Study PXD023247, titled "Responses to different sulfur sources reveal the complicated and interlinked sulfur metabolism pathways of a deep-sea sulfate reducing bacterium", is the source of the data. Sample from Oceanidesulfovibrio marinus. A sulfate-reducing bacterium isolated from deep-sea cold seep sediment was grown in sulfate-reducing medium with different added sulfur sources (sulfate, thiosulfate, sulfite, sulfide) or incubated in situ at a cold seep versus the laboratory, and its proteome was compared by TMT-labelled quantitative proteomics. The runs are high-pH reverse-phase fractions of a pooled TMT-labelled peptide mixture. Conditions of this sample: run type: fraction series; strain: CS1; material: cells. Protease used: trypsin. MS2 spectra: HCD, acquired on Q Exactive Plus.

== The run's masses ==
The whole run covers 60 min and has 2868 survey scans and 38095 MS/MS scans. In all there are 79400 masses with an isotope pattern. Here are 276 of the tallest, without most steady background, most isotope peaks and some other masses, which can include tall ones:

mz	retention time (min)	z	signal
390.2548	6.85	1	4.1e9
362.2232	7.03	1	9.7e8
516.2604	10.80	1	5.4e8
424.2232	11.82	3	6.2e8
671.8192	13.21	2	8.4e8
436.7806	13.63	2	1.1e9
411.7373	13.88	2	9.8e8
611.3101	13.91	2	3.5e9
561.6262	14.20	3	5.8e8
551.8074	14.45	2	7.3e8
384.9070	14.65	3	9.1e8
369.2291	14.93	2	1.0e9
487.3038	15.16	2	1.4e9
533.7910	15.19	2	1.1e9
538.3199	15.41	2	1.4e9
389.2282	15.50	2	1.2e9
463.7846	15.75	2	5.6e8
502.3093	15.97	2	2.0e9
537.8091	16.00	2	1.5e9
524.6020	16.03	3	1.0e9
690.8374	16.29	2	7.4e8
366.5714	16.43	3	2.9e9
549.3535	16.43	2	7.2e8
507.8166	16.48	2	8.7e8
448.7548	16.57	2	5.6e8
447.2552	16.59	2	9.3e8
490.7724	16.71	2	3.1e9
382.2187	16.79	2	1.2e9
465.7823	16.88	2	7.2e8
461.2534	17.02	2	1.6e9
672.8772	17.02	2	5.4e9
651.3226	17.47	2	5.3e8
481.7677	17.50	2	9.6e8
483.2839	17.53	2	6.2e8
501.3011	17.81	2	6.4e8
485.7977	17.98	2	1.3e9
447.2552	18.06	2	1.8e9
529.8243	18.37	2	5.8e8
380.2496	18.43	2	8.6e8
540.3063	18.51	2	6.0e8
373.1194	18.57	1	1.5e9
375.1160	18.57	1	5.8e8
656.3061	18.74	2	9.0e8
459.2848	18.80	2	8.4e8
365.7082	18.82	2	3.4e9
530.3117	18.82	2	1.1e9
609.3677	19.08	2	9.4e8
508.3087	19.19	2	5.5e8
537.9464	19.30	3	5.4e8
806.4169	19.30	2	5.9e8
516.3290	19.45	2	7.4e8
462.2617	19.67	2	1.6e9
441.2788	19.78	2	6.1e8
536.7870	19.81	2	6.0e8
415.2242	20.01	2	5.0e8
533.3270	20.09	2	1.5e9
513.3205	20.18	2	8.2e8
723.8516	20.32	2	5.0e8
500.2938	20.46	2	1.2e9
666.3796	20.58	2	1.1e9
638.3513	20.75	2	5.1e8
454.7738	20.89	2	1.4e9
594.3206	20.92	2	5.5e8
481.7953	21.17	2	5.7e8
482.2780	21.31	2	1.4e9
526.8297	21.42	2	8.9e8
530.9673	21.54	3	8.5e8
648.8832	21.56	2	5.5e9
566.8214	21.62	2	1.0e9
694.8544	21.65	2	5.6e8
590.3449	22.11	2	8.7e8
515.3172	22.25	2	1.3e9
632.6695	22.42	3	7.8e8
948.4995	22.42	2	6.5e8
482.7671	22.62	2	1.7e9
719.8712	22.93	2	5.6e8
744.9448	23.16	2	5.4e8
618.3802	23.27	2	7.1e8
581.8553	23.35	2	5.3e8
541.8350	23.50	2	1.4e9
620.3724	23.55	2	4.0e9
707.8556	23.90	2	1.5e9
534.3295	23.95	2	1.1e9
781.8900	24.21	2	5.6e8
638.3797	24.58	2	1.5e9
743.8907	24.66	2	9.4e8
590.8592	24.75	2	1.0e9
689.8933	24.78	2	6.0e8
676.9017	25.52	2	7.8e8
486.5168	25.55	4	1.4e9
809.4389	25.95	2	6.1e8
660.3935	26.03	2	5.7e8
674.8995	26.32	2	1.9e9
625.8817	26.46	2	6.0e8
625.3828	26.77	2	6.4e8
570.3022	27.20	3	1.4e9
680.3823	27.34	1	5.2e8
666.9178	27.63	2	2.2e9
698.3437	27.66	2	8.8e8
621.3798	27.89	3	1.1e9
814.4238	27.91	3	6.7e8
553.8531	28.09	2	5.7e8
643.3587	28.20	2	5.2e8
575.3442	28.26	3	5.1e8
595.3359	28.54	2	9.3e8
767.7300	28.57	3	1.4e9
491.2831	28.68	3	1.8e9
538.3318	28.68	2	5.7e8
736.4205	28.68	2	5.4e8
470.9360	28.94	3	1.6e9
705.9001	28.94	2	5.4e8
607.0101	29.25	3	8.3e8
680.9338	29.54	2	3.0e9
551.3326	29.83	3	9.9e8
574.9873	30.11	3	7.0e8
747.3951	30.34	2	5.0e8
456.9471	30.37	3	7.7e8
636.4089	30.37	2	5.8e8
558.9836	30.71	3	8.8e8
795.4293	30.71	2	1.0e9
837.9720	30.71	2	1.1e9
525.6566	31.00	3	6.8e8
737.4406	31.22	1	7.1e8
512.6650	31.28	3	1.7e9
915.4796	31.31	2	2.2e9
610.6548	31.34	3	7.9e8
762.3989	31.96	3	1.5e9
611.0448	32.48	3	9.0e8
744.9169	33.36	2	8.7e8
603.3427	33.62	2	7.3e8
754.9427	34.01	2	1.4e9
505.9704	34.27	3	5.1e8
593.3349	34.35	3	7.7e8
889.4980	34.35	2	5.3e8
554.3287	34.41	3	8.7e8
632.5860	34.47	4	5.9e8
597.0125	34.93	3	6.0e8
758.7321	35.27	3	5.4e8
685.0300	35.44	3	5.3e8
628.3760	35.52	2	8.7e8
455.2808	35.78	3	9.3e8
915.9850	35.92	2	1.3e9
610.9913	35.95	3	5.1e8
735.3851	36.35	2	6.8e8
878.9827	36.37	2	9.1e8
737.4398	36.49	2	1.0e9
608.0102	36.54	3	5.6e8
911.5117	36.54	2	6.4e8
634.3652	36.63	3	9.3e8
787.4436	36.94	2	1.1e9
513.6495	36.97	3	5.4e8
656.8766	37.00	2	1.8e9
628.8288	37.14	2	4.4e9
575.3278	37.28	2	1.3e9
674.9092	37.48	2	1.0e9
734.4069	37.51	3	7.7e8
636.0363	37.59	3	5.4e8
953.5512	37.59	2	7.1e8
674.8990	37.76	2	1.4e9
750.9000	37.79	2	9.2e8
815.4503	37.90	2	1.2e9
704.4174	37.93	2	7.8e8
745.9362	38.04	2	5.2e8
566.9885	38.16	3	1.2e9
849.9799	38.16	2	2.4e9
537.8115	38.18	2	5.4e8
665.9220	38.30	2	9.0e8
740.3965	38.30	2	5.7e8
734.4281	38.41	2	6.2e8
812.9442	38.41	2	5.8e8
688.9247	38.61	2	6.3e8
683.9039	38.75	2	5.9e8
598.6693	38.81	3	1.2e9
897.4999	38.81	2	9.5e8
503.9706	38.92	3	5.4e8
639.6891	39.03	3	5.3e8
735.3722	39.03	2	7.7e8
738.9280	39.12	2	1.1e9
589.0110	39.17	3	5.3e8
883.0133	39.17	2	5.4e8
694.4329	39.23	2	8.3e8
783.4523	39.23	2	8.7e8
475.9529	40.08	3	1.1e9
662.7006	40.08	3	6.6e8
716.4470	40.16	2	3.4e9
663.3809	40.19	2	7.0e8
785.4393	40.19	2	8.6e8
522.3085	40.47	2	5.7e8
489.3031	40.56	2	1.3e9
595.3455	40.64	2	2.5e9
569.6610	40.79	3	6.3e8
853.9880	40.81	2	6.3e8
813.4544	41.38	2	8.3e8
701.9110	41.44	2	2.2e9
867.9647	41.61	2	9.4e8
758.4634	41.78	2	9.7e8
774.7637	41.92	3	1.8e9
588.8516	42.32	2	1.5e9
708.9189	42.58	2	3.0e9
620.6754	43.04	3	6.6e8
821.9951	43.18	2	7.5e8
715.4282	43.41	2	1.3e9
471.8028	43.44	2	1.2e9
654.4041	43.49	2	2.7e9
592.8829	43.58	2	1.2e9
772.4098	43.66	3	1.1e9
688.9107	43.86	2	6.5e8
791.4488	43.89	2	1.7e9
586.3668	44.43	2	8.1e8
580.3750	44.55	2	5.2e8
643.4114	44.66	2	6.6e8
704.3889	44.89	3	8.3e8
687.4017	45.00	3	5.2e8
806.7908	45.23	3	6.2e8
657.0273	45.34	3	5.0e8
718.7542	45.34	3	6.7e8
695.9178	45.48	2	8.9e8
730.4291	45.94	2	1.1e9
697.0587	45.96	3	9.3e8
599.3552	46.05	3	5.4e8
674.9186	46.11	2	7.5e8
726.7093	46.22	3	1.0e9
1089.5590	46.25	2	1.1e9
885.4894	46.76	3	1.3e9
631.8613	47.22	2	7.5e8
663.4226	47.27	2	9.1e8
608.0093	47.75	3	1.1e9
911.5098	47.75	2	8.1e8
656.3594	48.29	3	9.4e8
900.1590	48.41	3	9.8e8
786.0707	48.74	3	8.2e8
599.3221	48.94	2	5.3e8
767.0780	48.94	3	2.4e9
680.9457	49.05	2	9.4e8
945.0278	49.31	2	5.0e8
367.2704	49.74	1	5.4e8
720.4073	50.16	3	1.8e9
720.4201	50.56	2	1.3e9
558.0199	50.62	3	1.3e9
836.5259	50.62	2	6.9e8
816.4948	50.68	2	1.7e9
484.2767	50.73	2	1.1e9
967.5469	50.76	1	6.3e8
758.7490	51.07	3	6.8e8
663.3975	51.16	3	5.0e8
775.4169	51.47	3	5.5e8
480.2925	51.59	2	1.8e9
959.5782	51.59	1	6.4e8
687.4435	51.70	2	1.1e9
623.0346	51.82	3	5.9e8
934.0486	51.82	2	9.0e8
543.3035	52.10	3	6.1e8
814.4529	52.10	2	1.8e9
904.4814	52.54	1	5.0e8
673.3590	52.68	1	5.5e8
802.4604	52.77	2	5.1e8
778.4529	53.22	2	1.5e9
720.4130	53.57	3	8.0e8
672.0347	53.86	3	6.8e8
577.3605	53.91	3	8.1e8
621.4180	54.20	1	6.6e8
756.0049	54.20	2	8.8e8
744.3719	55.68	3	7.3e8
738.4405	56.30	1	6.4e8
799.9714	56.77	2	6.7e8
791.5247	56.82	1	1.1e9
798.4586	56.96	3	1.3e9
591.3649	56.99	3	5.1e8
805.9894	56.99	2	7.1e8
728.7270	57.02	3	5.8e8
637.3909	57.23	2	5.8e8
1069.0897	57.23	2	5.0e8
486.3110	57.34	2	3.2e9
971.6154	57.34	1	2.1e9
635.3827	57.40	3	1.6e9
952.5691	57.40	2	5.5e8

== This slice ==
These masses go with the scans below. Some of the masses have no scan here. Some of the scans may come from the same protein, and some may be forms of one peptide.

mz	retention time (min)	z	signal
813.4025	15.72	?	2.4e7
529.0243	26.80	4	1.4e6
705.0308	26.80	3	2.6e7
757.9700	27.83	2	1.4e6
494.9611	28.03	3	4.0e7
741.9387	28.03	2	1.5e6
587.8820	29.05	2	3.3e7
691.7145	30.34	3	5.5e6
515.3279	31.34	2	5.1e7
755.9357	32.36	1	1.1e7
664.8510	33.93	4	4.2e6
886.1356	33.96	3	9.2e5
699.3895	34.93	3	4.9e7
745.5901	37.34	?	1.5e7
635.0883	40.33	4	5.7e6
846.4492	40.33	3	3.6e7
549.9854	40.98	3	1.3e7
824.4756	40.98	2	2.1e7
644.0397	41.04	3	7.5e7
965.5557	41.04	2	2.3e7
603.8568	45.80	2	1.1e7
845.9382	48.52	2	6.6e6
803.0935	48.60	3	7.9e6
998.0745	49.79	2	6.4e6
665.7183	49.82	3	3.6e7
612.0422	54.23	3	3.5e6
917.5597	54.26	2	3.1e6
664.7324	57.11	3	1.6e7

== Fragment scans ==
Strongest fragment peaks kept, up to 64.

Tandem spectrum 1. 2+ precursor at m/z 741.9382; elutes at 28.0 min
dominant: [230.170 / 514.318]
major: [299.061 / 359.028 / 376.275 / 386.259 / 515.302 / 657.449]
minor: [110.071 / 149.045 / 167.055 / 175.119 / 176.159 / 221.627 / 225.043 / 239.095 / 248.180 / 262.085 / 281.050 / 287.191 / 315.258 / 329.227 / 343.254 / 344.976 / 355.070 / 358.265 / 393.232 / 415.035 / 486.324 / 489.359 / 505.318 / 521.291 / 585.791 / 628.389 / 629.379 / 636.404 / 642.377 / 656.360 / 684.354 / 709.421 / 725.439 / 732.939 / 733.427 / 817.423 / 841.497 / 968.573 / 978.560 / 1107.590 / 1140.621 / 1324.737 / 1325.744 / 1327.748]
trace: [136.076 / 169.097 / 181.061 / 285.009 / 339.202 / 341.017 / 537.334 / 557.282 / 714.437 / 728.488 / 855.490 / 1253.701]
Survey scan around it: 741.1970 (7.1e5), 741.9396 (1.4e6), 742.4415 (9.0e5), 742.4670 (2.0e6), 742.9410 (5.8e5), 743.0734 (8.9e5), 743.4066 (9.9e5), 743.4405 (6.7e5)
Marked peaks: 110.071 = immonium H; 230.170 = tag ion; 315.258 = a1+; 343.254 = b1+; 358.265 = y1-H2O+; 376.275 = y1+; 505.318 = y2+; 515.302 = b3+; 628.389 = b4+; 642.377 = y3+; 732.939 = precursor-H2O++; 733.427 = precursor-NH3++; 841.497 = b6+; 855.490 = y5+; 968.573 = y6+; 978.560 = b7+; 1107.590 = b8+; 1140.621 = y8+
Leading candidate: (tmt)-LGDLNVHEK(tmt), 0.99
Apparently also in the isolation window: (tmt)-GHLVGM(ox)TGDGVNDAPALK(tmt) [z=3] - 489.359 = y2+; 537.334 = b3+; 636.404 = b4+; 657.449 = y4+; 728.488 = y5+

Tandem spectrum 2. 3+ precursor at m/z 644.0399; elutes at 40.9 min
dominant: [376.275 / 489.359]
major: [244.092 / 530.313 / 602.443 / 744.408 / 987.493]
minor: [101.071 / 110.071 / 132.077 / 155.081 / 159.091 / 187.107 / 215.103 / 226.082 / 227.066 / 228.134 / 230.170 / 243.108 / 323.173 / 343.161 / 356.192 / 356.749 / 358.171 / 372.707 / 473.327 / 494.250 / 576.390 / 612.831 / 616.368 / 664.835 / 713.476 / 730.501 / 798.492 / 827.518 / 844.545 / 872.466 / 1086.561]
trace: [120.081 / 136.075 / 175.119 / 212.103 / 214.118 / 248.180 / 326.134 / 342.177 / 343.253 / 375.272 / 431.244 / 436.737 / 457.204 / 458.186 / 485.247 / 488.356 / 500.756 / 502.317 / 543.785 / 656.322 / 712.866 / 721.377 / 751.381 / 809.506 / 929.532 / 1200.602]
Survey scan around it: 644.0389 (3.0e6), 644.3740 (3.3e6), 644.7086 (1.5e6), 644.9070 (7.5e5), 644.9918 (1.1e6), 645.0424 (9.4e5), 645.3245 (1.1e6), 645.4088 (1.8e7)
Marked peaks: 101.071 = immonium Q; 187.107 = internal VD-CO; 214.118 = internal VN; 215.103 = internal VD; 228.134 = internal VQ; 230.170 = tag ion; 243.108 = internal NQ; 244.092 = internal QD; 342.177 = internal VNQ; 343.161 = internal DVQ; 356.192 = internal NQL; 376.275 = y1+; 431.244 = b3+; 457.204 = internal QDVN; 458.186 = internal DVQD; 489.359 = y2+; 502.317 = a4+; 530.313 = b4+; 602.443 = y3+; 713.476 = y4-NH3+; 730.501 = y4+; 744.408 = b6+; 827.518 = y5-NH3+; 844.545 = y5+; 872.466 = b7+; 987.493 = b8+; 1086.561 = b9+; 1200.602 = b10+
Leading candidate: (tmt)-GSGVDVQDVNQLIK(tmt), 0.99

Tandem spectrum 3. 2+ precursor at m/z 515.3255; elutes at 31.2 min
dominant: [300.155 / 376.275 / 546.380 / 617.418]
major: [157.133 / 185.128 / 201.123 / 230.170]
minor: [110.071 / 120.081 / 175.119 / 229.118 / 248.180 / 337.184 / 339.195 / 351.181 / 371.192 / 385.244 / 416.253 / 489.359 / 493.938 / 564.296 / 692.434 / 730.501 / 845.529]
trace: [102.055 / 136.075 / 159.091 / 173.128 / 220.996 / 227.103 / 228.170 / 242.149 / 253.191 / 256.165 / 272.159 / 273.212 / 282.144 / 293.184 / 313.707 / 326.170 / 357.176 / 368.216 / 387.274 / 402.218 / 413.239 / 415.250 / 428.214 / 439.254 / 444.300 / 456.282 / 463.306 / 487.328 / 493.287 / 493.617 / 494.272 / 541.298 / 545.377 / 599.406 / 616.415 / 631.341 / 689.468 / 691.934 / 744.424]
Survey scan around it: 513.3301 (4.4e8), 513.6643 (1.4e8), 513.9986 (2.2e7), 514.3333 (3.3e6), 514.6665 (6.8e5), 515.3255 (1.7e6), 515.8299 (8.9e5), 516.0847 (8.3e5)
Marked peaks: 157.133 = a2+; 185.128 = b2+; 201.123 = internal DI-CO; 229.118 = internal DI; 230.170 = tag ion; 242.149 = internal IAG; 272.159 = a3+; 282.144 = b3-H2O+; 300.155 = b3+; 357.176 = internal DIAG; 371.192 = internal ADIA; 376.275 = y1+; 385.244 = a4+; 413.239 = b4+; 489.359 = y2+; 541.298 = b6+; 546.380 = y3+; 599.406 = y4-H2O+; 617.418 = y4+; 730.501 = y5+; 845.529 = y6+
Leading candidate: LADIAGLK(tmt), 0.90

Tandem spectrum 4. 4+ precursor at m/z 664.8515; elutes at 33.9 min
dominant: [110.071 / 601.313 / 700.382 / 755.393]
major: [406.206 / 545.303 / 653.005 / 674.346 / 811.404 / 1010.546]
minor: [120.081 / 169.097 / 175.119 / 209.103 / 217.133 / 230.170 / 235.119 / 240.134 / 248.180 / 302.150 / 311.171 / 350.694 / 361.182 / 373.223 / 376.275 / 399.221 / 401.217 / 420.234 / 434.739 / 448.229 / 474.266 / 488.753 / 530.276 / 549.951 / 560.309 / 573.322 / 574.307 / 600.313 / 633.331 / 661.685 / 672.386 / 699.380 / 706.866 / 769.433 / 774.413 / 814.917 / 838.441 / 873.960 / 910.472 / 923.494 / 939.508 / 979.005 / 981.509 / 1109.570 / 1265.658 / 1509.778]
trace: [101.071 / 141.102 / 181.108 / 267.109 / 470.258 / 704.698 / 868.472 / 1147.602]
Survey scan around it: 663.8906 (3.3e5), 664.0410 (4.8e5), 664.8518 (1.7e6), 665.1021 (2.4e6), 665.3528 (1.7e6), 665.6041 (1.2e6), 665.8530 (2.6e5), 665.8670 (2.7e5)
Marked peaks: 101.071 = immonium Q; 110.071 = immonium H; 120.081 = immonium F; 141.102 = internal PA-CO; 169.097 = internal PA; 175.119 = y1+; 181.108 = internal AH-CO; 209.103 = internal AH; 230.170 = tag ion; 235.119 = internal HP; 240.134 = internal PAA; 267.109 = internal HE; 302.150 = internal PFG; 311.171 = internal PAAA; 361.182 = y3+; 401.217 = internal PFGV; 406.206 = y7++; 448.229 = internal PAAAH; 474.266 = y4+; 530.276 = b4+; 545.303 = y5+; 573.322 = a5+; 574.307 = b11++; 600.313 = internal PFGVQA; 601.313 = b5+; 633.331 = y12++; 653.005 = y19+++; 661.685 = b19+++; 672.386 = a6+; 674.346 = y6+; 700.382 = b6+; 704.698 = b20+++; 706.866 = y13++; 755.393 = y14++; 774.413 = b15++; 811.404 = y7+; 814.917 = y15-H2O++; 838.441 = b16++; 868.472 = b8+; 873.960 = b17++; 910.472 = y8+; 923.494 = b18++; 939.508 = b9+; 979.005 = y19++; 981.509 = y9+; 1010.546 = b10+; 1109.570 = y10+; 1147.602 = b11+; 1265.658 = y12+; 1509.778 = y14+
Leading candidate: (tmt)-DAGGAVPAAAHPFGVQAVHEALGER, 0.99

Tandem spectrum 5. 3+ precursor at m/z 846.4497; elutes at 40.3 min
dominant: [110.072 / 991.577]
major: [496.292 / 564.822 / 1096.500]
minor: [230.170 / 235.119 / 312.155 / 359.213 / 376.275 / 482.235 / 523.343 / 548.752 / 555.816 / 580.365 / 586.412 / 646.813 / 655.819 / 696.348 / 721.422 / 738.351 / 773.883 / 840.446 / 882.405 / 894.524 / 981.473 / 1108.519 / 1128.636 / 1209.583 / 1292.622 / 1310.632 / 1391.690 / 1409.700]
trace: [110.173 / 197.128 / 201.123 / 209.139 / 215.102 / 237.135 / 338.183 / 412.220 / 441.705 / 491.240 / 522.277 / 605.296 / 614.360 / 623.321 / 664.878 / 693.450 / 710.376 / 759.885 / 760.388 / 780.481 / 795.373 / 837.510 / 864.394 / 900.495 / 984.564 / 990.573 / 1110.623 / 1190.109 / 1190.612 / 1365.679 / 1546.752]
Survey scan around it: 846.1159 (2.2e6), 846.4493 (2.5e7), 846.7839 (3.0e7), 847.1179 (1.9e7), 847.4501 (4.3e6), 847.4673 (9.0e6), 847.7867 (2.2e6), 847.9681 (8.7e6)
Marked peaks: 110.072 = immonium H; 201.123 = internal TV; 209.139 = internal VH-CO; 215.102 = internal VD; 230.170 = tag ion; 235.119 = internal HP; 237.135 = internal VH; 338.183 = internal TVH; 359.213 = b1+; 376.275 = y1+; 412.220 = internal PGGSL; 496.292 = y8++; 522.277 = b2+; 523.343 = y2+; 555.816 = y9-H2O++; 564.822 = y9++; 580.365 = y3+; 614.360 = y10++; 623.321 = b3+; 664.878 = y11++; 693.450 = y4+; 721.422 = y12++; 738.351 = b4+; 773.883 = b12++; 780.481 = y5+; 795.373 = b5+; 837.510 = y6+; 840.446 = precursor-H2O+++; 864.394 = b6-H2O+; 882.405 = b6+; 894.524 = y7+; 900.495 = y16++; 981.473 = b7+; 991.577 = y8+; 1096.500 = b8+; 1110.623 = y9-H2O+; 1128.636 = y9+; 1209.583 = b9+; 1292.622 = b10-H2O+; 1310.632 = b10+; 1391.690 = b11-H2O+; 1409.700 = b11+; 1546.752 = b12+
Leading candidate: (tmt)-EYTDGSVDITVHPGGSLGFK(tmt), 0.99

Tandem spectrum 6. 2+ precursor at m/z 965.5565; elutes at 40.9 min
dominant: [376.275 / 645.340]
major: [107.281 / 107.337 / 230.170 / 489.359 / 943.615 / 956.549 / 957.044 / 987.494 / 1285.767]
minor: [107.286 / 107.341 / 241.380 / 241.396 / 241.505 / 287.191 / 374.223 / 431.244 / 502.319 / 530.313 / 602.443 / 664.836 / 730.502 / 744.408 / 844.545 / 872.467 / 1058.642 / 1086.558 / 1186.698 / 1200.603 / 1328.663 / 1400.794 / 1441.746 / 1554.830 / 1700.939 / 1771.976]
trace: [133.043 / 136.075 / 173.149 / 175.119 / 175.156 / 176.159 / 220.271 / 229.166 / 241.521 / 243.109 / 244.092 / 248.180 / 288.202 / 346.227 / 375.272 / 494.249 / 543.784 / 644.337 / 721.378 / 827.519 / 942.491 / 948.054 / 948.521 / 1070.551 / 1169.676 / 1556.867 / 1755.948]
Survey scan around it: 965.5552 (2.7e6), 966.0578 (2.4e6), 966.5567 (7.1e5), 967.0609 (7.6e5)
Same neutral mass as scan 2, at another charge and at about the same time. Recurring here: scan 2's b8+, b9+, b10+, y1+, y2+, y3+, y4+ and y5+.
Marked peaks: 230.170 = tag ion; 243.109 = internal NQ; 244.092 = internal QD; 287.191 = b1+; 346.227 = a2+; 374.223 = b2+; 376.275 = y1+; 431.244 = b3+; 489.359 = y2+; 502.319 = a4+; 530.313 = b4+; 602.443 = y3+; 645.340 = b5+; 730.502 = y4+; 744.408 = b6+; 827.519 = y5-NH3+; 844.545 = y5+; 872.467 = b7+; 943.615 = y6+; 956.549 = precursor-H2O++; 957.044 = precursor-NH3++; 987.494 = b8+; 1058.642 = y7+; 1086.558 = b9+; 1169.676 = y8-NH3+; 1186.698 = y8+; 1200.603 = b10+; 1285.767 = y9+; 1328.663 = b11+; 1400.794 = y10+; 1441.746 = b12+; 1554.830 = b13+
Leading candidate: (tmt)-GSGVDVQDVNQLIK(tmt), 0.99

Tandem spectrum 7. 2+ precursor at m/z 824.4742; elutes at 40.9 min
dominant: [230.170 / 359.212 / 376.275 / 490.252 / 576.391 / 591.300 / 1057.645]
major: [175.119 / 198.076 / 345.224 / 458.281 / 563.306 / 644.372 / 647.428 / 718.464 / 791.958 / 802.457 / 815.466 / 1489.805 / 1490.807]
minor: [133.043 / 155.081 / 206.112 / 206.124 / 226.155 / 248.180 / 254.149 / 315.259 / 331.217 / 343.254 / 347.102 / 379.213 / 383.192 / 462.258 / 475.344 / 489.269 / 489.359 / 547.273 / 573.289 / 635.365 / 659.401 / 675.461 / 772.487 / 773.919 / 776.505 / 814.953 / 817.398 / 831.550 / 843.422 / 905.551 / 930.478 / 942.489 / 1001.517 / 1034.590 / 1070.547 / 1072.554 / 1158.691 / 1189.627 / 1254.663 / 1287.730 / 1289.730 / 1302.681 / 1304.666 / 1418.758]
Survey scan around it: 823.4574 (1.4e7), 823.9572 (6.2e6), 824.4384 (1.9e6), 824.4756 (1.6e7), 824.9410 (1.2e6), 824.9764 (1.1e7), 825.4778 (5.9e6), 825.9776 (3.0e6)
Marked peaks: 230.170 = tag ion; 331.217 = a1+; 359.212 = b1+; 376.275 = y1+; 462.258 = a2+; 489.359 = y2+; 490.252 = b2+; 563.306 = a3+; 573.289 = b3-H2O+; 576.391 = y3+; 591.300 = b3+; 647.428 = y4+; 718.464 = y5+; 815.466 = precursor-H2O++; 817.398 = b5+; 831.550 = y6+; 930.478 = b6+; 1001.517 = b7+; 1057.645 = y8+; 1072.554 = b8+; 1158.691 = y9+; 1254.663 = b10-H2O+; 1289.730 = y10+
Leading candidate: (tmt)-EMTPELAASLK(tmt), 0.99

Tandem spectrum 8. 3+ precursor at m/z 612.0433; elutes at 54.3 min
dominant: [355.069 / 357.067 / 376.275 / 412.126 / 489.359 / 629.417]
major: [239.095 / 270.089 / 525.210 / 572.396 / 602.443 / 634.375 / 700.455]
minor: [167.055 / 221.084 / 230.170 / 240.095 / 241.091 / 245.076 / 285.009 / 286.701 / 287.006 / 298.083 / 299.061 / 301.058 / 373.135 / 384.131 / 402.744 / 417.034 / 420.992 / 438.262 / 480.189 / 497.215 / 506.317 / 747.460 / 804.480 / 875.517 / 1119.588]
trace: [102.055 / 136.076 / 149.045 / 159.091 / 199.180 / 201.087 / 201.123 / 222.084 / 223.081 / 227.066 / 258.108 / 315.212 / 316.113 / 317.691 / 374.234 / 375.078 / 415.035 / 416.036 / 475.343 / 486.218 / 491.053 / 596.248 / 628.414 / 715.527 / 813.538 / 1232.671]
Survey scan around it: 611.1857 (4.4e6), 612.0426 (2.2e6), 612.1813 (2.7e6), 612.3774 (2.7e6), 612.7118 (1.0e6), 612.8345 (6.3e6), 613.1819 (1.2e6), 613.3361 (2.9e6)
Marked peaks: 102.055 = immonium E; 136.076 = immonium Y; 230.170 = tag ion; 258.108 = internal GAE; 316.113 = internal AED; 373.135 = internal GAED; 376.275 = y1+; 489.359 = y2+; 506.317 = b2+; 602.443 = y3+; 634.375 = b3+; 715.527 = y4+; 747.460 = b4+; 804.480 = b5+; 875.517 = b6+; 1119.588 = b8+; 1232.671 = b9+
Leading candidate: (tmt)-YIQIGAEDLILK(tmt), 0.99

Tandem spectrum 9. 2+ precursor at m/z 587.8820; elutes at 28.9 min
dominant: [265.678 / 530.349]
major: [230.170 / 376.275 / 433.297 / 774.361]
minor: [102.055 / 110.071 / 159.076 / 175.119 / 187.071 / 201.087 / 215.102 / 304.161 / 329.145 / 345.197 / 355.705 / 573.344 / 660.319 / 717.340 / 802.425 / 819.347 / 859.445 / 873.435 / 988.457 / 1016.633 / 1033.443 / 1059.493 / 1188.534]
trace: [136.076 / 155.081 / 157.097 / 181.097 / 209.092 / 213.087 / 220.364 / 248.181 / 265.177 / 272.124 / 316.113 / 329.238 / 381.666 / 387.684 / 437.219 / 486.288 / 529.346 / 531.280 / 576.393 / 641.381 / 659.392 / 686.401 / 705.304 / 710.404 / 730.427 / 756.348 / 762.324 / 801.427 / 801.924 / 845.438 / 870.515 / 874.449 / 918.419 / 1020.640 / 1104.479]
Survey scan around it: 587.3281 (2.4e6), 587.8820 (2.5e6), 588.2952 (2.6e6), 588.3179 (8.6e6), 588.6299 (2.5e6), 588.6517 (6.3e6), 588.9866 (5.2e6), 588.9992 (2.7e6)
Marked peaks: 230.170 = tag ion; 376.275 = y1+; 486.288 = b4+; 576.393 = y3+; 686.401 = b6+
Leading candidate: (tmt)-GGAALSIK(tmt), 0.90

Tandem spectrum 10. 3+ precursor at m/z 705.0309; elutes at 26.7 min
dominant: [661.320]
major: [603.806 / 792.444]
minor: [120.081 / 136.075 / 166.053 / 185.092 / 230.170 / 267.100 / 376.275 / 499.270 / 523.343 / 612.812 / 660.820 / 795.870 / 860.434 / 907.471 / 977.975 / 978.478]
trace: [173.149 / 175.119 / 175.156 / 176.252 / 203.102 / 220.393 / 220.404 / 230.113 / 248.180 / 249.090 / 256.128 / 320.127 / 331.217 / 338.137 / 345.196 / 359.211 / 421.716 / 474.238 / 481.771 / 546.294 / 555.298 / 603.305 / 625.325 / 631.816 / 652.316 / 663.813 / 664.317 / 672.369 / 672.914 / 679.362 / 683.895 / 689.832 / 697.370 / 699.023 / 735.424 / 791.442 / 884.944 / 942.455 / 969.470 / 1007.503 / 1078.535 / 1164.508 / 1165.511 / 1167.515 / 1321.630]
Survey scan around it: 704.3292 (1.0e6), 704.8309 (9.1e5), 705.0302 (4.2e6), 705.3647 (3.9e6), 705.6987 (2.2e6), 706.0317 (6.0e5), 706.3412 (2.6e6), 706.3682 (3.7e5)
Marked peaks: 120.081 = immonium F; 230.170 = tag ion; 345.196 = b1+; 359.211 = y4-H2O++; 376.275 = y1+; 474.238 = b2+; 481.771 = b4++; 523.343 = y2+; 546.294 = b5++; 603.806 = b6++; 652.316 = b7-H2O++; 661.320 = b7++; 689.832 = b8++; 699.023 = precursor-H2O+++; 735.424 = y4+; 792.444 = y5+; 795.870 = b10++; 884.944 = y11++; 907.471 = y6+; 1321.630 = b7+
Leading candidate: (tmt)-DEMK(tmt)EDN(deam)GPDFK(tmt), 0.99

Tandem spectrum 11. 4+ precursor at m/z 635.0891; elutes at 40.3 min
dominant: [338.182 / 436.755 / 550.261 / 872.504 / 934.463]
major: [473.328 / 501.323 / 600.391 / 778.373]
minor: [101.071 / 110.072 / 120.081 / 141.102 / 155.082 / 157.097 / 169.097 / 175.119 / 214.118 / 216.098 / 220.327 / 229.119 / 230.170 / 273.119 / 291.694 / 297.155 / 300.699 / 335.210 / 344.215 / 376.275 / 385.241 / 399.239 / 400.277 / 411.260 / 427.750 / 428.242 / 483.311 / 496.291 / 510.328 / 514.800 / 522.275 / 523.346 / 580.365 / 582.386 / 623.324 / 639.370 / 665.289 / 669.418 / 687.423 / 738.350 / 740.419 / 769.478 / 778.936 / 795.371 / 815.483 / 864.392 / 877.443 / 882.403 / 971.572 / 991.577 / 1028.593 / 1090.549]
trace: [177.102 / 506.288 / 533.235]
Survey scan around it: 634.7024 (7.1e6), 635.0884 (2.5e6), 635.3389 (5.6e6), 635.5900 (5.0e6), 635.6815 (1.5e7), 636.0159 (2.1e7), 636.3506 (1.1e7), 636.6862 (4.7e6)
The same neutral mass as scan 5, in a different charge state and at about the same time. The peaks in common include scan 5's b4+, b5+, b6+, y1+, y2+, y3+, y8+ and y8++.
Marked peaks: 110.072 = immonium H; 120.081 = immonium F; 230.170 = tag ion; 376.275 = y1+; 496.291 = y8++; 522.275 = b2+; 523.346 = y2+; 580.365 = y3+; 623.324 = b3+; 738.350 = b4+; 778.936 = y13++; 795.371 = b5+; 864.392 = b6-H2O+; 882.403 = b6+; 991.577 = y8+
Leading candidate: (tmt)-EYTDGSVDITVHPGGSLGFK(tmt), 0.90
Apparently also in the isolation window: (tmt)-GLTVSQGVGVIDPDYR [z=3] - 175.119 = y1+; 338.182 = y2+; 400.277 = b2+; 501.323 = b3+; 550.261 = y4+; 600.391 = b4+; 665.289 = y5+; 687.423 = b5+; 778.373 = y6+; 815.483 = b6+; 872.504 = b7+; 877.443 = y7+; 934.463 = y8+; 971.572 = b8+; 1028.593 = b9+; 1090.549 = y10+

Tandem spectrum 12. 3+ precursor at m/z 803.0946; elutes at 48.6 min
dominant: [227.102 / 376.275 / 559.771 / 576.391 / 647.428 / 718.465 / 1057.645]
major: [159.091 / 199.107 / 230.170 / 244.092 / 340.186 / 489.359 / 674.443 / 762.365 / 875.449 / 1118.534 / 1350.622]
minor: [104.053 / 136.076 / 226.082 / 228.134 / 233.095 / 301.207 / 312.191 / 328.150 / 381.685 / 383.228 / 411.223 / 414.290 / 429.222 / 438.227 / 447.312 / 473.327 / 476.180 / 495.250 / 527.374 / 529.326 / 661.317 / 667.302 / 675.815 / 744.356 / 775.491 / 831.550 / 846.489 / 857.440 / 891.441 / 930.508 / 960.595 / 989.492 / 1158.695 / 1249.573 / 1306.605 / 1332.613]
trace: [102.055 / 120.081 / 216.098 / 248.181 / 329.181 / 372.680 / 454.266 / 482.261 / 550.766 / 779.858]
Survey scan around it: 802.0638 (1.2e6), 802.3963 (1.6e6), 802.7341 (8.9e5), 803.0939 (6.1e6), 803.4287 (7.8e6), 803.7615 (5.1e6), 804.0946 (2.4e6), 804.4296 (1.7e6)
Against scan 7, this peptide measures about 759.33 Da heavier. Recurring here: scan 7's y1+, y2+, y3+, y4+, y5+, y6+, y8+ and y9+. Shifted by that mass: scan 7's b1+ to 1118.534 (b8+ here), b2+ to 1249.573 (b9+ here), b3+ to 1350.622 (b10+ here).
Marked peaks: 102.055 = immonium E; 104.053 = immonium M; 199.107 = internal TP; 216.098 = internal NE-CO; 226.082 = internal NE-H2O; 227.102 = internal PE; 228.134 = internal IN; 230.170 = tag ion; 233.095 = internal MT; 244.092 = internal NE; 328.150 = internal TPE; 329.181 = internal TIN; 340.186 = internal PEL; 376.275 = y1+; 411.223 = internal PELA; 476.180 = internal NEMT; 482.261 = internal PELAA; 489.359 = y2+; 529.326 = y8++; 576.391 = y3+; 647.428 = y4+; 661.317 = b4+; 718.465 = y5+; 744.356 = b5-H2O+; 762.365 = b5+; 831.550 = y6+; 857.440 = b6-H2O+; 875.449 = b6+; 960.595 = y7+; 989.492 = b7+; 1057.645 = y8+; 1118.534 = b8+; 1158.695 = y9+; 1249.573 = b9+; 1332.613 = b10-H2O+; 1350.622 = b10+
Leading candidate: (tmt)-ENGMTINEMTPELAASLK(tmt), 0.99

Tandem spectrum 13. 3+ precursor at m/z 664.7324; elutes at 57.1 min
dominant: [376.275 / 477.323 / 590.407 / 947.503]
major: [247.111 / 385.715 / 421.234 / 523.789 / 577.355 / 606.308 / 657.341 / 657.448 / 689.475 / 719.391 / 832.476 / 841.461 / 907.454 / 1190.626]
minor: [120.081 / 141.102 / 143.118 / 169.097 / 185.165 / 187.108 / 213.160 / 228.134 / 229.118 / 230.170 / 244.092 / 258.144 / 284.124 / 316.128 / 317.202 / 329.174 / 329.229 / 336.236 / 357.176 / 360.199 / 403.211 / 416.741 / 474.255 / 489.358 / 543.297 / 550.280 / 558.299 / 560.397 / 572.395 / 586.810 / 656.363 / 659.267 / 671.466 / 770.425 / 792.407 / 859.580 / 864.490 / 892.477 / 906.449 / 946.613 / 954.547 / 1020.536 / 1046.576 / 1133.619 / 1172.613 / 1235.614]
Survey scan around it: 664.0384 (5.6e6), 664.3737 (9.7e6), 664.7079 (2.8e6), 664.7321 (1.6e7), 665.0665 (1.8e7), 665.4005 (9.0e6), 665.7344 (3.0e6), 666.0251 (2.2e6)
Marked peaks: 120.081 = immonium F; 169.097 = internal VS-H2O; 185.165 = internal IV-CO; 187.108 = internal VS; 213.160 = internal IV; 229.118 = internal DL; 230.170 = tag ion; 258.144 = internal SGI; 336.236 = y4-H2O++; 376.275 = y1+; 474.255 = b2-NH3+; 477.323 = y2+; 572.395 = y3-H2O+; 590.407 = y3+; 606.308 = b3+; 671.466 = y4-H2O+; 689.475 = y4+; 719.391 = b4+; 832.476 = b5+; 859.580 = y6+; 946.613 = y7+; 947.503 = b6+; 1046.576 = b7+; 1172.613 = b9-H2O+; 1190.626 = b9+
Leading candidate: (tmt)-FNDLLDVSGIVLTK(tmt), 0.99

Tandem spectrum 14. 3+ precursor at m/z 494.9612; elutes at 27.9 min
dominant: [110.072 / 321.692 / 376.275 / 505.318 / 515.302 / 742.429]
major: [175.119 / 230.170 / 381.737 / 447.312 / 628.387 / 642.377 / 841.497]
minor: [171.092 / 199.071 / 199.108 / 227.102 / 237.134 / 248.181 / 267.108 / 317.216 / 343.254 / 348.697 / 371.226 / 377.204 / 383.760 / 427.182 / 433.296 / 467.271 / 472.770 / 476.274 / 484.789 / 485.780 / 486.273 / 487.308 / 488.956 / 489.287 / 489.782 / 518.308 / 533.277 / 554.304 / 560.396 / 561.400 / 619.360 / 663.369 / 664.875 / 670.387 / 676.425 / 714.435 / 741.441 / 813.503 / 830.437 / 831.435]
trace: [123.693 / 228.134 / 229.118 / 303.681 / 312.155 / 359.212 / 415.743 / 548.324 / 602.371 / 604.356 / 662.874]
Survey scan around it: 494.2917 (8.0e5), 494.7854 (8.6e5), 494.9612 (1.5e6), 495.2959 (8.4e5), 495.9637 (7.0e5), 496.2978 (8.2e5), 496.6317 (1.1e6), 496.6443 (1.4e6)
The same neutral mass as scan 1, at another charge and at about the same time. Shared peaks include scan 1's b1+, b3+, b4+, b6+, y1+, y2+ and y3+.
Marked peaks: 110.072 = immonium H; 228.134 = internal LN; 229.118 = internal DL; 230.170 = tag ion; 237.134 = internal VH; 267.108 = internal HE; 321.692 = y3++; 343.254 = b1+; 371.226 = y4++; 376.275 = y1+; 476.274 = y6-NH3++; 484.789 = y6++; 487.308 = a3+; 488.956 = precursor-H2O+++; 489.287 = precursor-NH3+++; 489.782 = b7++; 505.318 = y2+; 515.302 = b3+; 554.304 = b8++; 628.387 = b4+; 642.377 = y3+; 714.435 = a5+; 741.441 = y4+; 742.429 = b5+; 813.503 = a6+; 841.497 = b6+
Leading candidate: (tmt)-LGDLNVHEK(tmt), 0.99

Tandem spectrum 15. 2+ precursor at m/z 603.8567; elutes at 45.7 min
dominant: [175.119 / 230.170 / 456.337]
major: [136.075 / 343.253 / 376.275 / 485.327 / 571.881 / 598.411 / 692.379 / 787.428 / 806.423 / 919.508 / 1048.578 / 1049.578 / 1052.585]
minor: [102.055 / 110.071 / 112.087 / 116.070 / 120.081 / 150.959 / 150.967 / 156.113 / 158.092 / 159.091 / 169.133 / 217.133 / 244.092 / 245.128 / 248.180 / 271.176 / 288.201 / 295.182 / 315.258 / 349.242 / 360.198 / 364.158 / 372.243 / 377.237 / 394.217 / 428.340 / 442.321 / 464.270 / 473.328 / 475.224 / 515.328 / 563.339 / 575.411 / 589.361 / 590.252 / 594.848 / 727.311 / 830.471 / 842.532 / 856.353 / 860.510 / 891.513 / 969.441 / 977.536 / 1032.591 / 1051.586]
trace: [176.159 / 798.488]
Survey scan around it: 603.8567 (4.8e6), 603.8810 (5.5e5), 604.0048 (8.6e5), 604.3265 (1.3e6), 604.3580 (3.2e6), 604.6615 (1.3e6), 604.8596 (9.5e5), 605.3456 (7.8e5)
Marked peaks: 102.055 = immonium E; 112.087 = immonium R-NH3; 120.081 = immonium F; 158.092 = y1-NH3+; 175.119 = y1+; 230.170 = tag ion; 271.176 = y2-NH3+; 288.201 = y2+; 349.242 = a1+; 377.237 = b1+; 464.270 = b2+; 515.328 = y4+; 563.339 = b3+; 594.848 = precursor-H2O++; 692.379 = b4+; 806.423 = b5+; 830.471 = y7+; 891.513 = a6+; 919.508 = b6+; 1032.591 = b7+
Leading candidate: (tmt)-FSVENILR, 0.99

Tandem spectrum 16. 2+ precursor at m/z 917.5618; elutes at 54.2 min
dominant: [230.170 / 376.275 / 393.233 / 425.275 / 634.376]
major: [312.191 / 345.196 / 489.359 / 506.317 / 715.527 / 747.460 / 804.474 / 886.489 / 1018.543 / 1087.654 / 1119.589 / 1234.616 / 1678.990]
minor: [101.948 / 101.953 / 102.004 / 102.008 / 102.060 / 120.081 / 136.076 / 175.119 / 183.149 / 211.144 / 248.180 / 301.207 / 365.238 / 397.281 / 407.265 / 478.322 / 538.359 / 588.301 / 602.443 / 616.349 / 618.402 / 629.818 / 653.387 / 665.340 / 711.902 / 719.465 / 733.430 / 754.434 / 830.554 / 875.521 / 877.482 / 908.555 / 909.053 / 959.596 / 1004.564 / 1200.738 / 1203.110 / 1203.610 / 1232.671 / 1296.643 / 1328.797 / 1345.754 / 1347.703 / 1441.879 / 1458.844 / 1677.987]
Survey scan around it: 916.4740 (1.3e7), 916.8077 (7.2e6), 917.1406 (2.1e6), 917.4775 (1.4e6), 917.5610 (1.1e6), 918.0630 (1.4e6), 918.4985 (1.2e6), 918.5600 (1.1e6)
The same neutral mass as scan 8, at another charge and at about the same time. Shared peaks include that scan's b5+, b6+, b8+, b9+, y1+, y2+, y3+ and y4+.
Marked peaks: 136.076 = immonium Y; 230.170 = tag ion; 365.238 = a1+; 376.275 = y1+; 393.233 = b1+; 478.322 = a2+; 489.359 = y2+; 506.317 = b2+; 602.443 = y3+; 634.376 = b3+; 715.527 = y4+; 719.465 = a4+; 747.460 = b4+; 804.474 = b5+; 830.554 = y5+; 875.521 = b6+; 908.555 = precursor-H2O++; 909.053 = precursor-H2O++ iso1; 959.596 = y6+; 1004.564 = b7+; 1087.654 = y8+; 1119.589 = b8+; 1200.738 = y9+; 1232.671 = b9+; 1328.797 = y10+; 1345.754 = b10+; 1441.879 = y11+; 1458.844 = b11+
Leading candidate: (tmt)-YIQIGAEDLILK(tmt), 0.99

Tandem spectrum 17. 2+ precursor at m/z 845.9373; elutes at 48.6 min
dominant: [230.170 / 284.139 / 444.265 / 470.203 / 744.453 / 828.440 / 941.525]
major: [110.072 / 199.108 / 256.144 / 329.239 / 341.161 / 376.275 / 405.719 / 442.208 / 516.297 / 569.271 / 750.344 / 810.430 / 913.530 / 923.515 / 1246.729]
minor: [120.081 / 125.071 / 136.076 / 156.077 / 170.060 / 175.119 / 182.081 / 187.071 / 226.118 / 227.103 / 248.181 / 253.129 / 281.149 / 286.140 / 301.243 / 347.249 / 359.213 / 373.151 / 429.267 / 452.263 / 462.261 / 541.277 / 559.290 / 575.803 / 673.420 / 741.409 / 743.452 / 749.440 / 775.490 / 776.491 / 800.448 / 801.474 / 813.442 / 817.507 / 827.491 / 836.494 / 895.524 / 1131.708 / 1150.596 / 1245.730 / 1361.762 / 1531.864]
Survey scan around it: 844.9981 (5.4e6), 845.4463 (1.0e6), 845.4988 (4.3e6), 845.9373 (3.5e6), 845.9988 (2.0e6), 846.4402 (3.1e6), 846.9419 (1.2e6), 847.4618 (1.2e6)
Marked peaks: 136.076 = immonium Y; 182.081 = y1+; 230.170 = tag ion; 281.149 = y2+; 286.140 = internal GEV; 341.161 = internal PWG; 373.151 = internal WGE; 429.267 = b3+; 470.203 = internal PWGE; 516.297 = b4+; 569.271 = internal PWGEV; 741.409 = b6+; 750.344 = y6+; 800.448 = a7+; 810.430 = b7-H2O+; 828.440 = b7+; 913.530 = a8+; 923.515 = b8-H2O+; 941.525 = b8+
Leading candidate: (tmt)-AGASPQSLPWGEVY, 0.99

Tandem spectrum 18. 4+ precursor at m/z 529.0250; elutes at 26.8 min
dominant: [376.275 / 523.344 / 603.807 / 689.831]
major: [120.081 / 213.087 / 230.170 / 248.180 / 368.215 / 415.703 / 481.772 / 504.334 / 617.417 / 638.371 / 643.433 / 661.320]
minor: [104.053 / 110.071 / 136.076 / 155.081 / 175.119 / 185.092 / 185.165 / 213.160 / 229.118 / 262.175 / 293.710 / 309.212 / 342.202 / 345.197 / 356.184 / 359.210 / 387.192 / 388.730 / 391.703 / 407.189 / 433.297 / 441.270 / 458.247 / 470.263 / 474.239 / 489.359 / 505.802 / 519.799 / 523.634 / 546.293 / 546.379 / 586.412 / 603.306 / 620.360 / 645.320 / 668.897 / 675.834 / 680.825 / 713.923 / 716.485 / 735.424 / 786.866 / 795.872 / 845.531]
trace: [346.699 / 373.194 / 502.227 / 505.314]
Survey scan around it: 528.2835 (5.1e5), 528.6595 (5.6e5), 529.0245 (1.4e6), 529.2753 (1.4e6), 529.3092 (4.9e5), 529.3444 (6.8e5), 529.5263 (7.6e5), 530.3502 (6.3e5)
Same neutral mass as scan 10, at another charge and at about the same time. The peaks in common include that scan's b5++, b6++, b7++, b8++, b10++, y1+, y2+ and y4+.
Marked peaks: 104.053 = immonium M; 120.081 = immonium F; 155.081 = internal GP; 185.092 = internal PD-CO; 213.087 = internal PD; 230.170 = tag ion; 262.175 = y2++; 345.197 = b1+; 359.210 = y4-H2O++; 368.215 = y4++; 376.275 = y1+; 474.239 = b2+; 481.772 = b4++; 523.344 = y2+; 546.293 = b5++; 603.807 = b6++; 620.360 = y3-H2O+; 638.371 = y3+; 661.320 = b7++; 680.825 = b8-H2O++; 689.831 = b8++; 735.424 = y4+; 786.866 = b10-H2O++; 795.872 = b10++
Leading candidate: (tmt)-DEMK(tmt)EDN(deam)GPDFK(tmt), 0.98

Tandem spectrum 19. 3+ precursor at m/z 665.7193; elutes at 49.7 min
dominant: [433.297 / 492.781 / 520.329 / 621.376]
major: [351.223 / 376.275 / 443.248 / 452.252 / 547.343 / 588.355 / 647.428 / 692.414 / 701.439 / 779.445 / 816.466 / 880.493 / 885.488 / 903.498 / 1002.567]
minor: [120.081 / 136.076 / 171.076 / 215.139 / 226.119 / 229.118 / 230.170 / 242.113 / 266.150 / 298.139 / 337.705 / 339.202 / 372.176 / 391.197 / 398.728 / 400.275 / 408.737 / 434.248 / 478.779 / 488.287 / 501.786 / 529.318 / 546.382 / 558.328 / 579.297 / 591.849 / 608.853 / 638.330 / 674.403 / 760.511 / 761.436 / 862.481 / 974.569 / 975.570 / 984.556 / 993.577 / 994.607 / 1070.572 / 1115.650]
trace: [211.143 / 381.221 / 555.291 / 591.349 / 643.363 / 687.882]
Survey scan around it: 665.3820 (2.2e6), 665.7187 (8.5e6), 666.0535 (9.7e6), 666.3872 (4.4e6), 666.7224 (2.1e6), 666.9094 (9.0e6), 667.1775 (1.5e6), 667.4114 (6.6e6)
Marked peaks: 215.139 = internal LT; 229.118 = internal ID; 230.170 = tag ion; 337.705 = y5-H2O++; 376.275 = y1+; 381.221 = y6-H2O++; 433.297 = y2+; 488.287 = y8-H2O++; 520.329 = y3+; 588.355 = b4+; 621.376 = y4+; 674.403 = y5-H2O+; 692.414 = y5+; 701.439 = b5+; 761.436 = y6-H2O+; 779.445 = y6+; 816.466 = b6+; 862.481 = y7-H2O+; 880.493 = y7+; 885.488 = b7-H2O+; 903.498 = b7+; 974.569 = a8+; 975.570 = y8-H2O+; 984.556 = b8-H2O+; 993.577 = y8+; 1002.567 = b8+; 1115.650 = b9+
Leading candidate: (tmt)-STGLIDSVLTSATSGK(tmt), 0.99

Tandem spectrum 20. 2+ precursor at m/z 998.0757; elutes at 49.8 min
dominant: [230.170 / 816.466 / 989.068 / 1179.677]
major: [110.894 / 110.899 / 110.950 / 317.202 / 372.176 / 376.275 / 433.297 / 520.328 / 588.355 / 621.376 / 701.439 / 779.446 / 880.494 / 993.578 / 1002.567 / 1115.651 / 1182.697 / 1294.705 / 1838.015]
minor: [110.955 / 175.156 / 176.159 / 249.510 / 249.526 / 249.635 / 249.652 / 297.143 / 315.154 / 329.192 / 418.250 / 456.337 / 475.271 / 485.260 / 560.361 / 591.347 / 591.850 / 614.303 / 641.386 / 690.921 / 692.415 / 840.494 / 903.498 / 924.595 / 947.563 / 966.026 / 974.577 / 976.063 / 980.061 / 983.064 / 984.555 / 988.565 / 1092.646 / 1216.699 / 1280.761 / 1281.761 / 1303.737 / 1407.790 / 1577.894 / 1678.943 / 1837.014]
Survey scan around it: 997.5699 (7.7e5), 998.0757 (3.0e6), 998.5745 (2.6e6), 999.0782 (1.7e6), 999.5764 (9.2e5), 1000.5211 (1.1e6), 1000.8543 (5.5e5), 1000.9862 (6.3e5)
The same neutral mass as scan 19, in a different charge state and at about the same time. Shared peaks include that scan's y1+, y2+, y3+, y4+, y5+, y6+, y7+ and y8+.
Marked peaks: 230.170 = tag ion; 317.202 = b1+; 376.275 = y1+; 418.250 = b2+; 433.297 = y2+; 475.271 = b3+; 520.328 = y3+; 560.361 = a4+; 588.355 = b4+; 621.376 = y4+; 692.415 = y5+; 701.439 = b5+; 779.446 = y6+; 816.466 = b6+; 880.494 = y7+; 903.498 = b7+; 974.577 = a8+; 984.555 = b8-H2O+; 989.068 = precursor-H2O++; 993.578 = y8+; 1002.567 = b8+; 1092.646 = y9+; 1115.651 = b9+; 1179.677 = y10+; 1216.699 = b10+; 1294.705 = y11+; 1303.737 = b11+; 1407.790 = y12+; 1577.894 = y14+; 1678.943 = y15+
Leading candidate: (tmt)-STGLIDSVLTSATSGK(tmt), 0.99

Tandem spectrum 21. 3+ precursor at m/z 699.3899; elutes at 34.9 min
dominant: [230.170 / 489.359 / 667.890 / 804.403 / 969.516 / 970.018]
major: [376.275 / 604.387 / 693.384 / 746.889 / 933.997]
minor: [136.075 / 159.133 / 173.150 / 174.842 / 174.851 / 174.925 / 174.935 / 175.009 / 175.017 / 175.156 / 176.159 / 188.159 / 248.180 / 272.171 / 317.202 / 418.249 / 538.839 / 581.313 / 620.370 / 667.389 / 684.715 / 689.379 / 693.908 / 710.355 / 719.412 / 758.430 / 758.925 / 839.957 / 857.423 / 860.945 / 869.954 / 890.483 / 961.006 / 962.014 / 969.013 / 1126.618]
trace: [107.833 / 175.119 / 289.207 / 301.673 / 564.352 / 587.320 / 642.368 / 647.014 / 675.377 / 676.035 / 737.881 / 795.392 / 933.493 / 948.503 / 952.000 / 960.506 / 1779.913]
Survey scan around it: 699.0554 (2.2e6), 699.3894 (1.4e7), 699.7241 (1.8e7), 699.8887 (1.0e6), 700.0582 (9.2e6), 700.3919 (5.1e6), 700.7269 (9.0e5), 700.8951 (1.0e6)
Marked peaks: 136.075 = immonium Y; 230.170 = tag ion; 289.207 = a1+; 317.202 = b1+; 376.275 = y1+; 418.249 = b2+; 489.359 = y2+; 538.839 = y5++; 581.313 = b3+; 604.387 = y3+; 620.370 = y6++; 689.379 = b7++; 693.384 = precursor-H2O+++; 693.908 = y7++; 710.355 = b4+; 719.412 = y4+; 737.881 = b8-H2O++; 746.889 = b8++; 758.430 = y8++; 758.925 = y8++ iso1; 795.392 = b9-H2O++; 804.403 = b9++; 839.957 = y9++; 857.423 = b5+; 860.945 = b10++; 890.483 = y10++
Leading candidate: (tmt)-STYEFYK(tmt)DDLK(tmt), 0.99

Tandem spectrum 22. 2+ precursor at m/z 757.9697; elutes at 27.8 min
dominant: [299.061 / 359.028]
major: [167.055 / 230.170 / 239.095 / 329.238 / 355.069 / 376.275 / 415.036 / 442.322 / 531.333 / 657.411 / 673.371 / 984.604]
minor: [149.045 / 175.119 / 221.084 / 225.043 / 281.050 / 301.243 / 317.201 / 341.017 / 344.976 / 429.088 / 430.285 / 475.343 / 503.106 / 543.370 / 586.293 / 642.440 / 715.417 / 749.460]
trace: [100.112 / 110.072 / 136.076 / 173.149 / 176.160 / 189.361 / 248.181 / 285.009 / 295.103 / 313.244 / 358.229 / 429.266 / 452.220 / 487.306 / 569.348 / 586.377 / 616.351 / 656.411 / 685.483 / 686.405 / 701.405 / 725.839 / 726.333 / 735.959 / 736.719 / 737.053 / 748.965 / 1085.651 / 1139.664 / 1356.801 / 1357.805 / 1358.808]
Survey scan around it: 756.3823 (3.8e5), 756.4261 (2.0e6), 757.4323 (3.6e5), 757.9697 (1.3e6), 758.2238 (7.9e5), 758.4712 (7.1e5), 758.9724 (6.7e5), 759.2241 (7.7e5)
Marked peaks: 230.170 = tag ion; 317.201 = b1+; 376.275 = y1+; 430.285 = b2+; 475.343 = y2+; 531.333 = b3+; 748.965 = precursor-H2O++; 749.460 = precursor-NH3++; 984.604 = y7+; 1085.651 = y8+; 1139.664 = b9+
Leading candidate: (tmt)-SLTPGQQVVK(tmt), 0.90

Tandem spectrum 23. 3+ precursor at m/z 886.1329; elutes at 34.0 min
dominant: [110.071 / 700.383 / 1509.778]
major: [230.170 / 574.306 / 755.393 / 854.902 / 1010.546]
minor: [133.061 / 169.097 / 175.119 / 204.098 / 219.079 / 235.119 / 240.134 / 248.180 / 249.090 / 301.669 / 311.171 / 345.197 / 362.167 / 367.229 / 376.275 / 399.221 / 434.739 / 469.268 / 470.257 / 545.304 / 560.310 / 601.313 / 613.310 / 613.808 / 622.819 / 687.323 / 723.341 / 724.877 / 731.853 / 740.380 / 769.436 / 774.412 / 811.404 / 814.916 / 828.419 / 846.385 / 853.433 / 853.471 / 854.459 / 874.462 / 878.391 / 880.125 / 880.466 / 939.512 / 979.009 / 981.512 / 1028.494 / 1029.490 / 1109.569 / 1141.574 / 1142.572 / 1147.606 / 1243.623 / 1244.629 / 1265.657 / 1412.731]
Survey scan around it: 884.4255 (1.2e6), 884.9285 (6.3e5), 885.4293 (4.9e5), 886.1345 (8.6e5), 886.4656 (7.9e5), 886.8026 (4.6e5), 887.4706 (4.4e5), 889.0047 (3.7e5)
Same neutral mass as scan 4, at another charge and at about the same time. Shared peaks include scan 4's y5+, y7+, y9+, y10+, y12+, y14+, y14++ and y19++.
Marked peaks: 110.071 = immonium H; 169.097 = internal PA; 175.119 = y1+; 230.170 = tag ion; 235.119 = internal HP; 240.134 = internal PAA; 311.171 = internal PAAA; 345.197 = b1+; 545.304 = y5+; 574.306 = b11++; 601.313 = b5+; 700.383 = b6+; 724.877 = b14++; 755.393 = y14++; 774.412 = b15++; 811.404 = y7+; 814.916 = y15-H2O++; 880.125 = precursor-H2O+++; 880.466 = precursor-H2O+++ iso1; 939.512 = b9+; 979.009 = y19++; 981.512 = y9+; 1010.546 = b10+; 1109.569 = y10+; 1147.606 = b11+; 1265.657 = y12+; 1412.731 = y13+; 1509.778 = y14+
Leading candidate: (tmt)-DAGGAVPAAAHPFGVQAVHEALGER, 0.99

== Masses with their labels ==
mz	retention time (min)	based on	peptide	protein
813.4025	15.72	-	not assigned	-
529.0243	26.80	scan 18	(tmt)-DEMK(tmt)EDN(deam)GPDFK(tmt)	ABC transporter substrate-binding protein (A0A6P1ZEA1)
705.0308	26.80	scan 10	(tmt)-DEMK(tmt)EDN(deam)GPDFK(tmt)	ABC transporter substrate-binding protein (A0A6P1ZEA1)
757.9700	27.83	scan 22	(tmt)-SLTPGQQVVK(tmt)	ffh
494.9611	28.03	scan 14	(tmt)-LGDLNVHEK(tmt)	ffh
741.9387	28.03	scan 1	(tmt)-LGDLNVHEK(tmt)	ffh
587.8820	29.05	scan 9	(tmt)-GGAALSIK(tmt)	ffh
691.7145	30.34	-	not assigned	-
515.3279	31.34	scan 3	LADIAGLK(tmt)	ABC transporter substrate-binding protein (A0A6P1ZEA1)
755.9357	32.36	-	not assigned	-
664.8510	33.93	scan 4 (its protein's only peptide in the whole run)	(tmt)-DAGGAVPAAAHPFGVQAVHEALGER	Alanine racemase N-terminal domain-containing protein (A0A6P1ZMD6) (rests on one peptide)
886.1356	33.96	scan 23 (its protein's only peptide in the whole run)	(tmt)-DAGGAVPAAAHPFGVQAVHEALGER	Alanine racemase N-terminal domain-containing protein (A0A6P1ZMD6) (rests on one peptide)
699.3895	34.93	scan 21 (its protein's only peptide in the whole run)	(tmt)-STYEFYK(tmt)DDLK(tmt)	Phosphoenolpyruvate carboxykinase (ATP) (A0ABX6NCW6) (rests on one peptide)
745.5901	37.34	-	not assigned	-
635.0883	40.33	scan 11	(tmt)-EYTDGSVDITVHPGGSLGFK(tmt)	ABC transporter substrate-binding protein (A0A6P1ZEA1)
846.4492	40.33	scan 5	(tmt)-EYTDGSVDITVHPGGSLGFK(tmt)	ABC transporter substrate-binding protein (A0A6P1ZEA1)
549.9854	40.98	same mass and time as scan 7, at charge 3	(tmt)-EMTPELAASLK(tmt)	ABC transporter substrate-binding protein (A0A6P1ZEA1)
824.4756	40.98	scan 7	(tmt)-EMTPELAASLK(tmt)	ABC transporter substrate-binding protein (A0A6P1ZEA1)
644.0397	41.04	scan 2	(tmt)-GSGVDVQDVNQLIK(tmt)	ffh
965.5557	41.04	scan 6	(tmt)-GSGVDVQDVNQLIK(tmt)	ffh
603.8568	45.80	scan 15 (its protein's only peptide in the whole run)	(tmt)-FSVENILR	Septum formation initiator family protein (A0A6P1ZM38) (rests on one peptide)
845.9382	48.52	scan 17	(tmt)-AGASPQSLPWGEVY	ABC transporter substrate-binding protein (A0A6P1ZEA1)
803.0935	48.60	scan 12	(tmt)-ENGMTINEMTPELAASLK(tmt)	ABC transporter substrate-binding protein (A0A6P1ZEA1)
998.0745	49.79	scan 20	(tmt)-STGLIDSVLTSATSGK(tmt)	ABC transporter substrate-binding protein (A0A6P1ZEA1)
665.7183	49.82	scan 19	(tmt)-STGLIDSVLTSATSGK(tmt)	ABC transporter substrate-binding protein (A0A6P1ZEA1)
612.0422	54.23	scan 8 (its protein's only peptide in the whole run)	(tmt)-YIQIGAEDLILK(tmt)	4Fe-4S dicluster domain-containing protein (A0A6P1ZD44) (rests on one peptide)
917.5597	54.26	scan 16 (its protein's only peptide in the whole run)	(tmt)-YIQIGAEDLILK(tmt)	4Fe-4S dicluster domain-containing protein (A0A6P1ZD44) (rests on one peptide)
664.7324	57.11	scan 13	(tmt)-FNDLLDVSGIVLTK(tmt)	ffh

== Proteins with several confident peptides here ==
- Scans 1, 2, 6, 9, 13, 14 and 22: 5 peptides of Signal recognition particle protein (ffh, A0A6P1ZKA0). These scans cover residues 67-76, 236-249, 256-263, 363-371 and 405-418 of its 506 residues.
- Scans 3, 5, 7, 10, 11, 12, 17, 18, 19 and 20: 7 peptides of ABC transporter substrate-binding protein (DQK91_16210, A0A6P1ZEA1). These scans cover residues 51-70, 157-164, 179-192, 196-211, 280-297 and 305-316 of its 327 residues.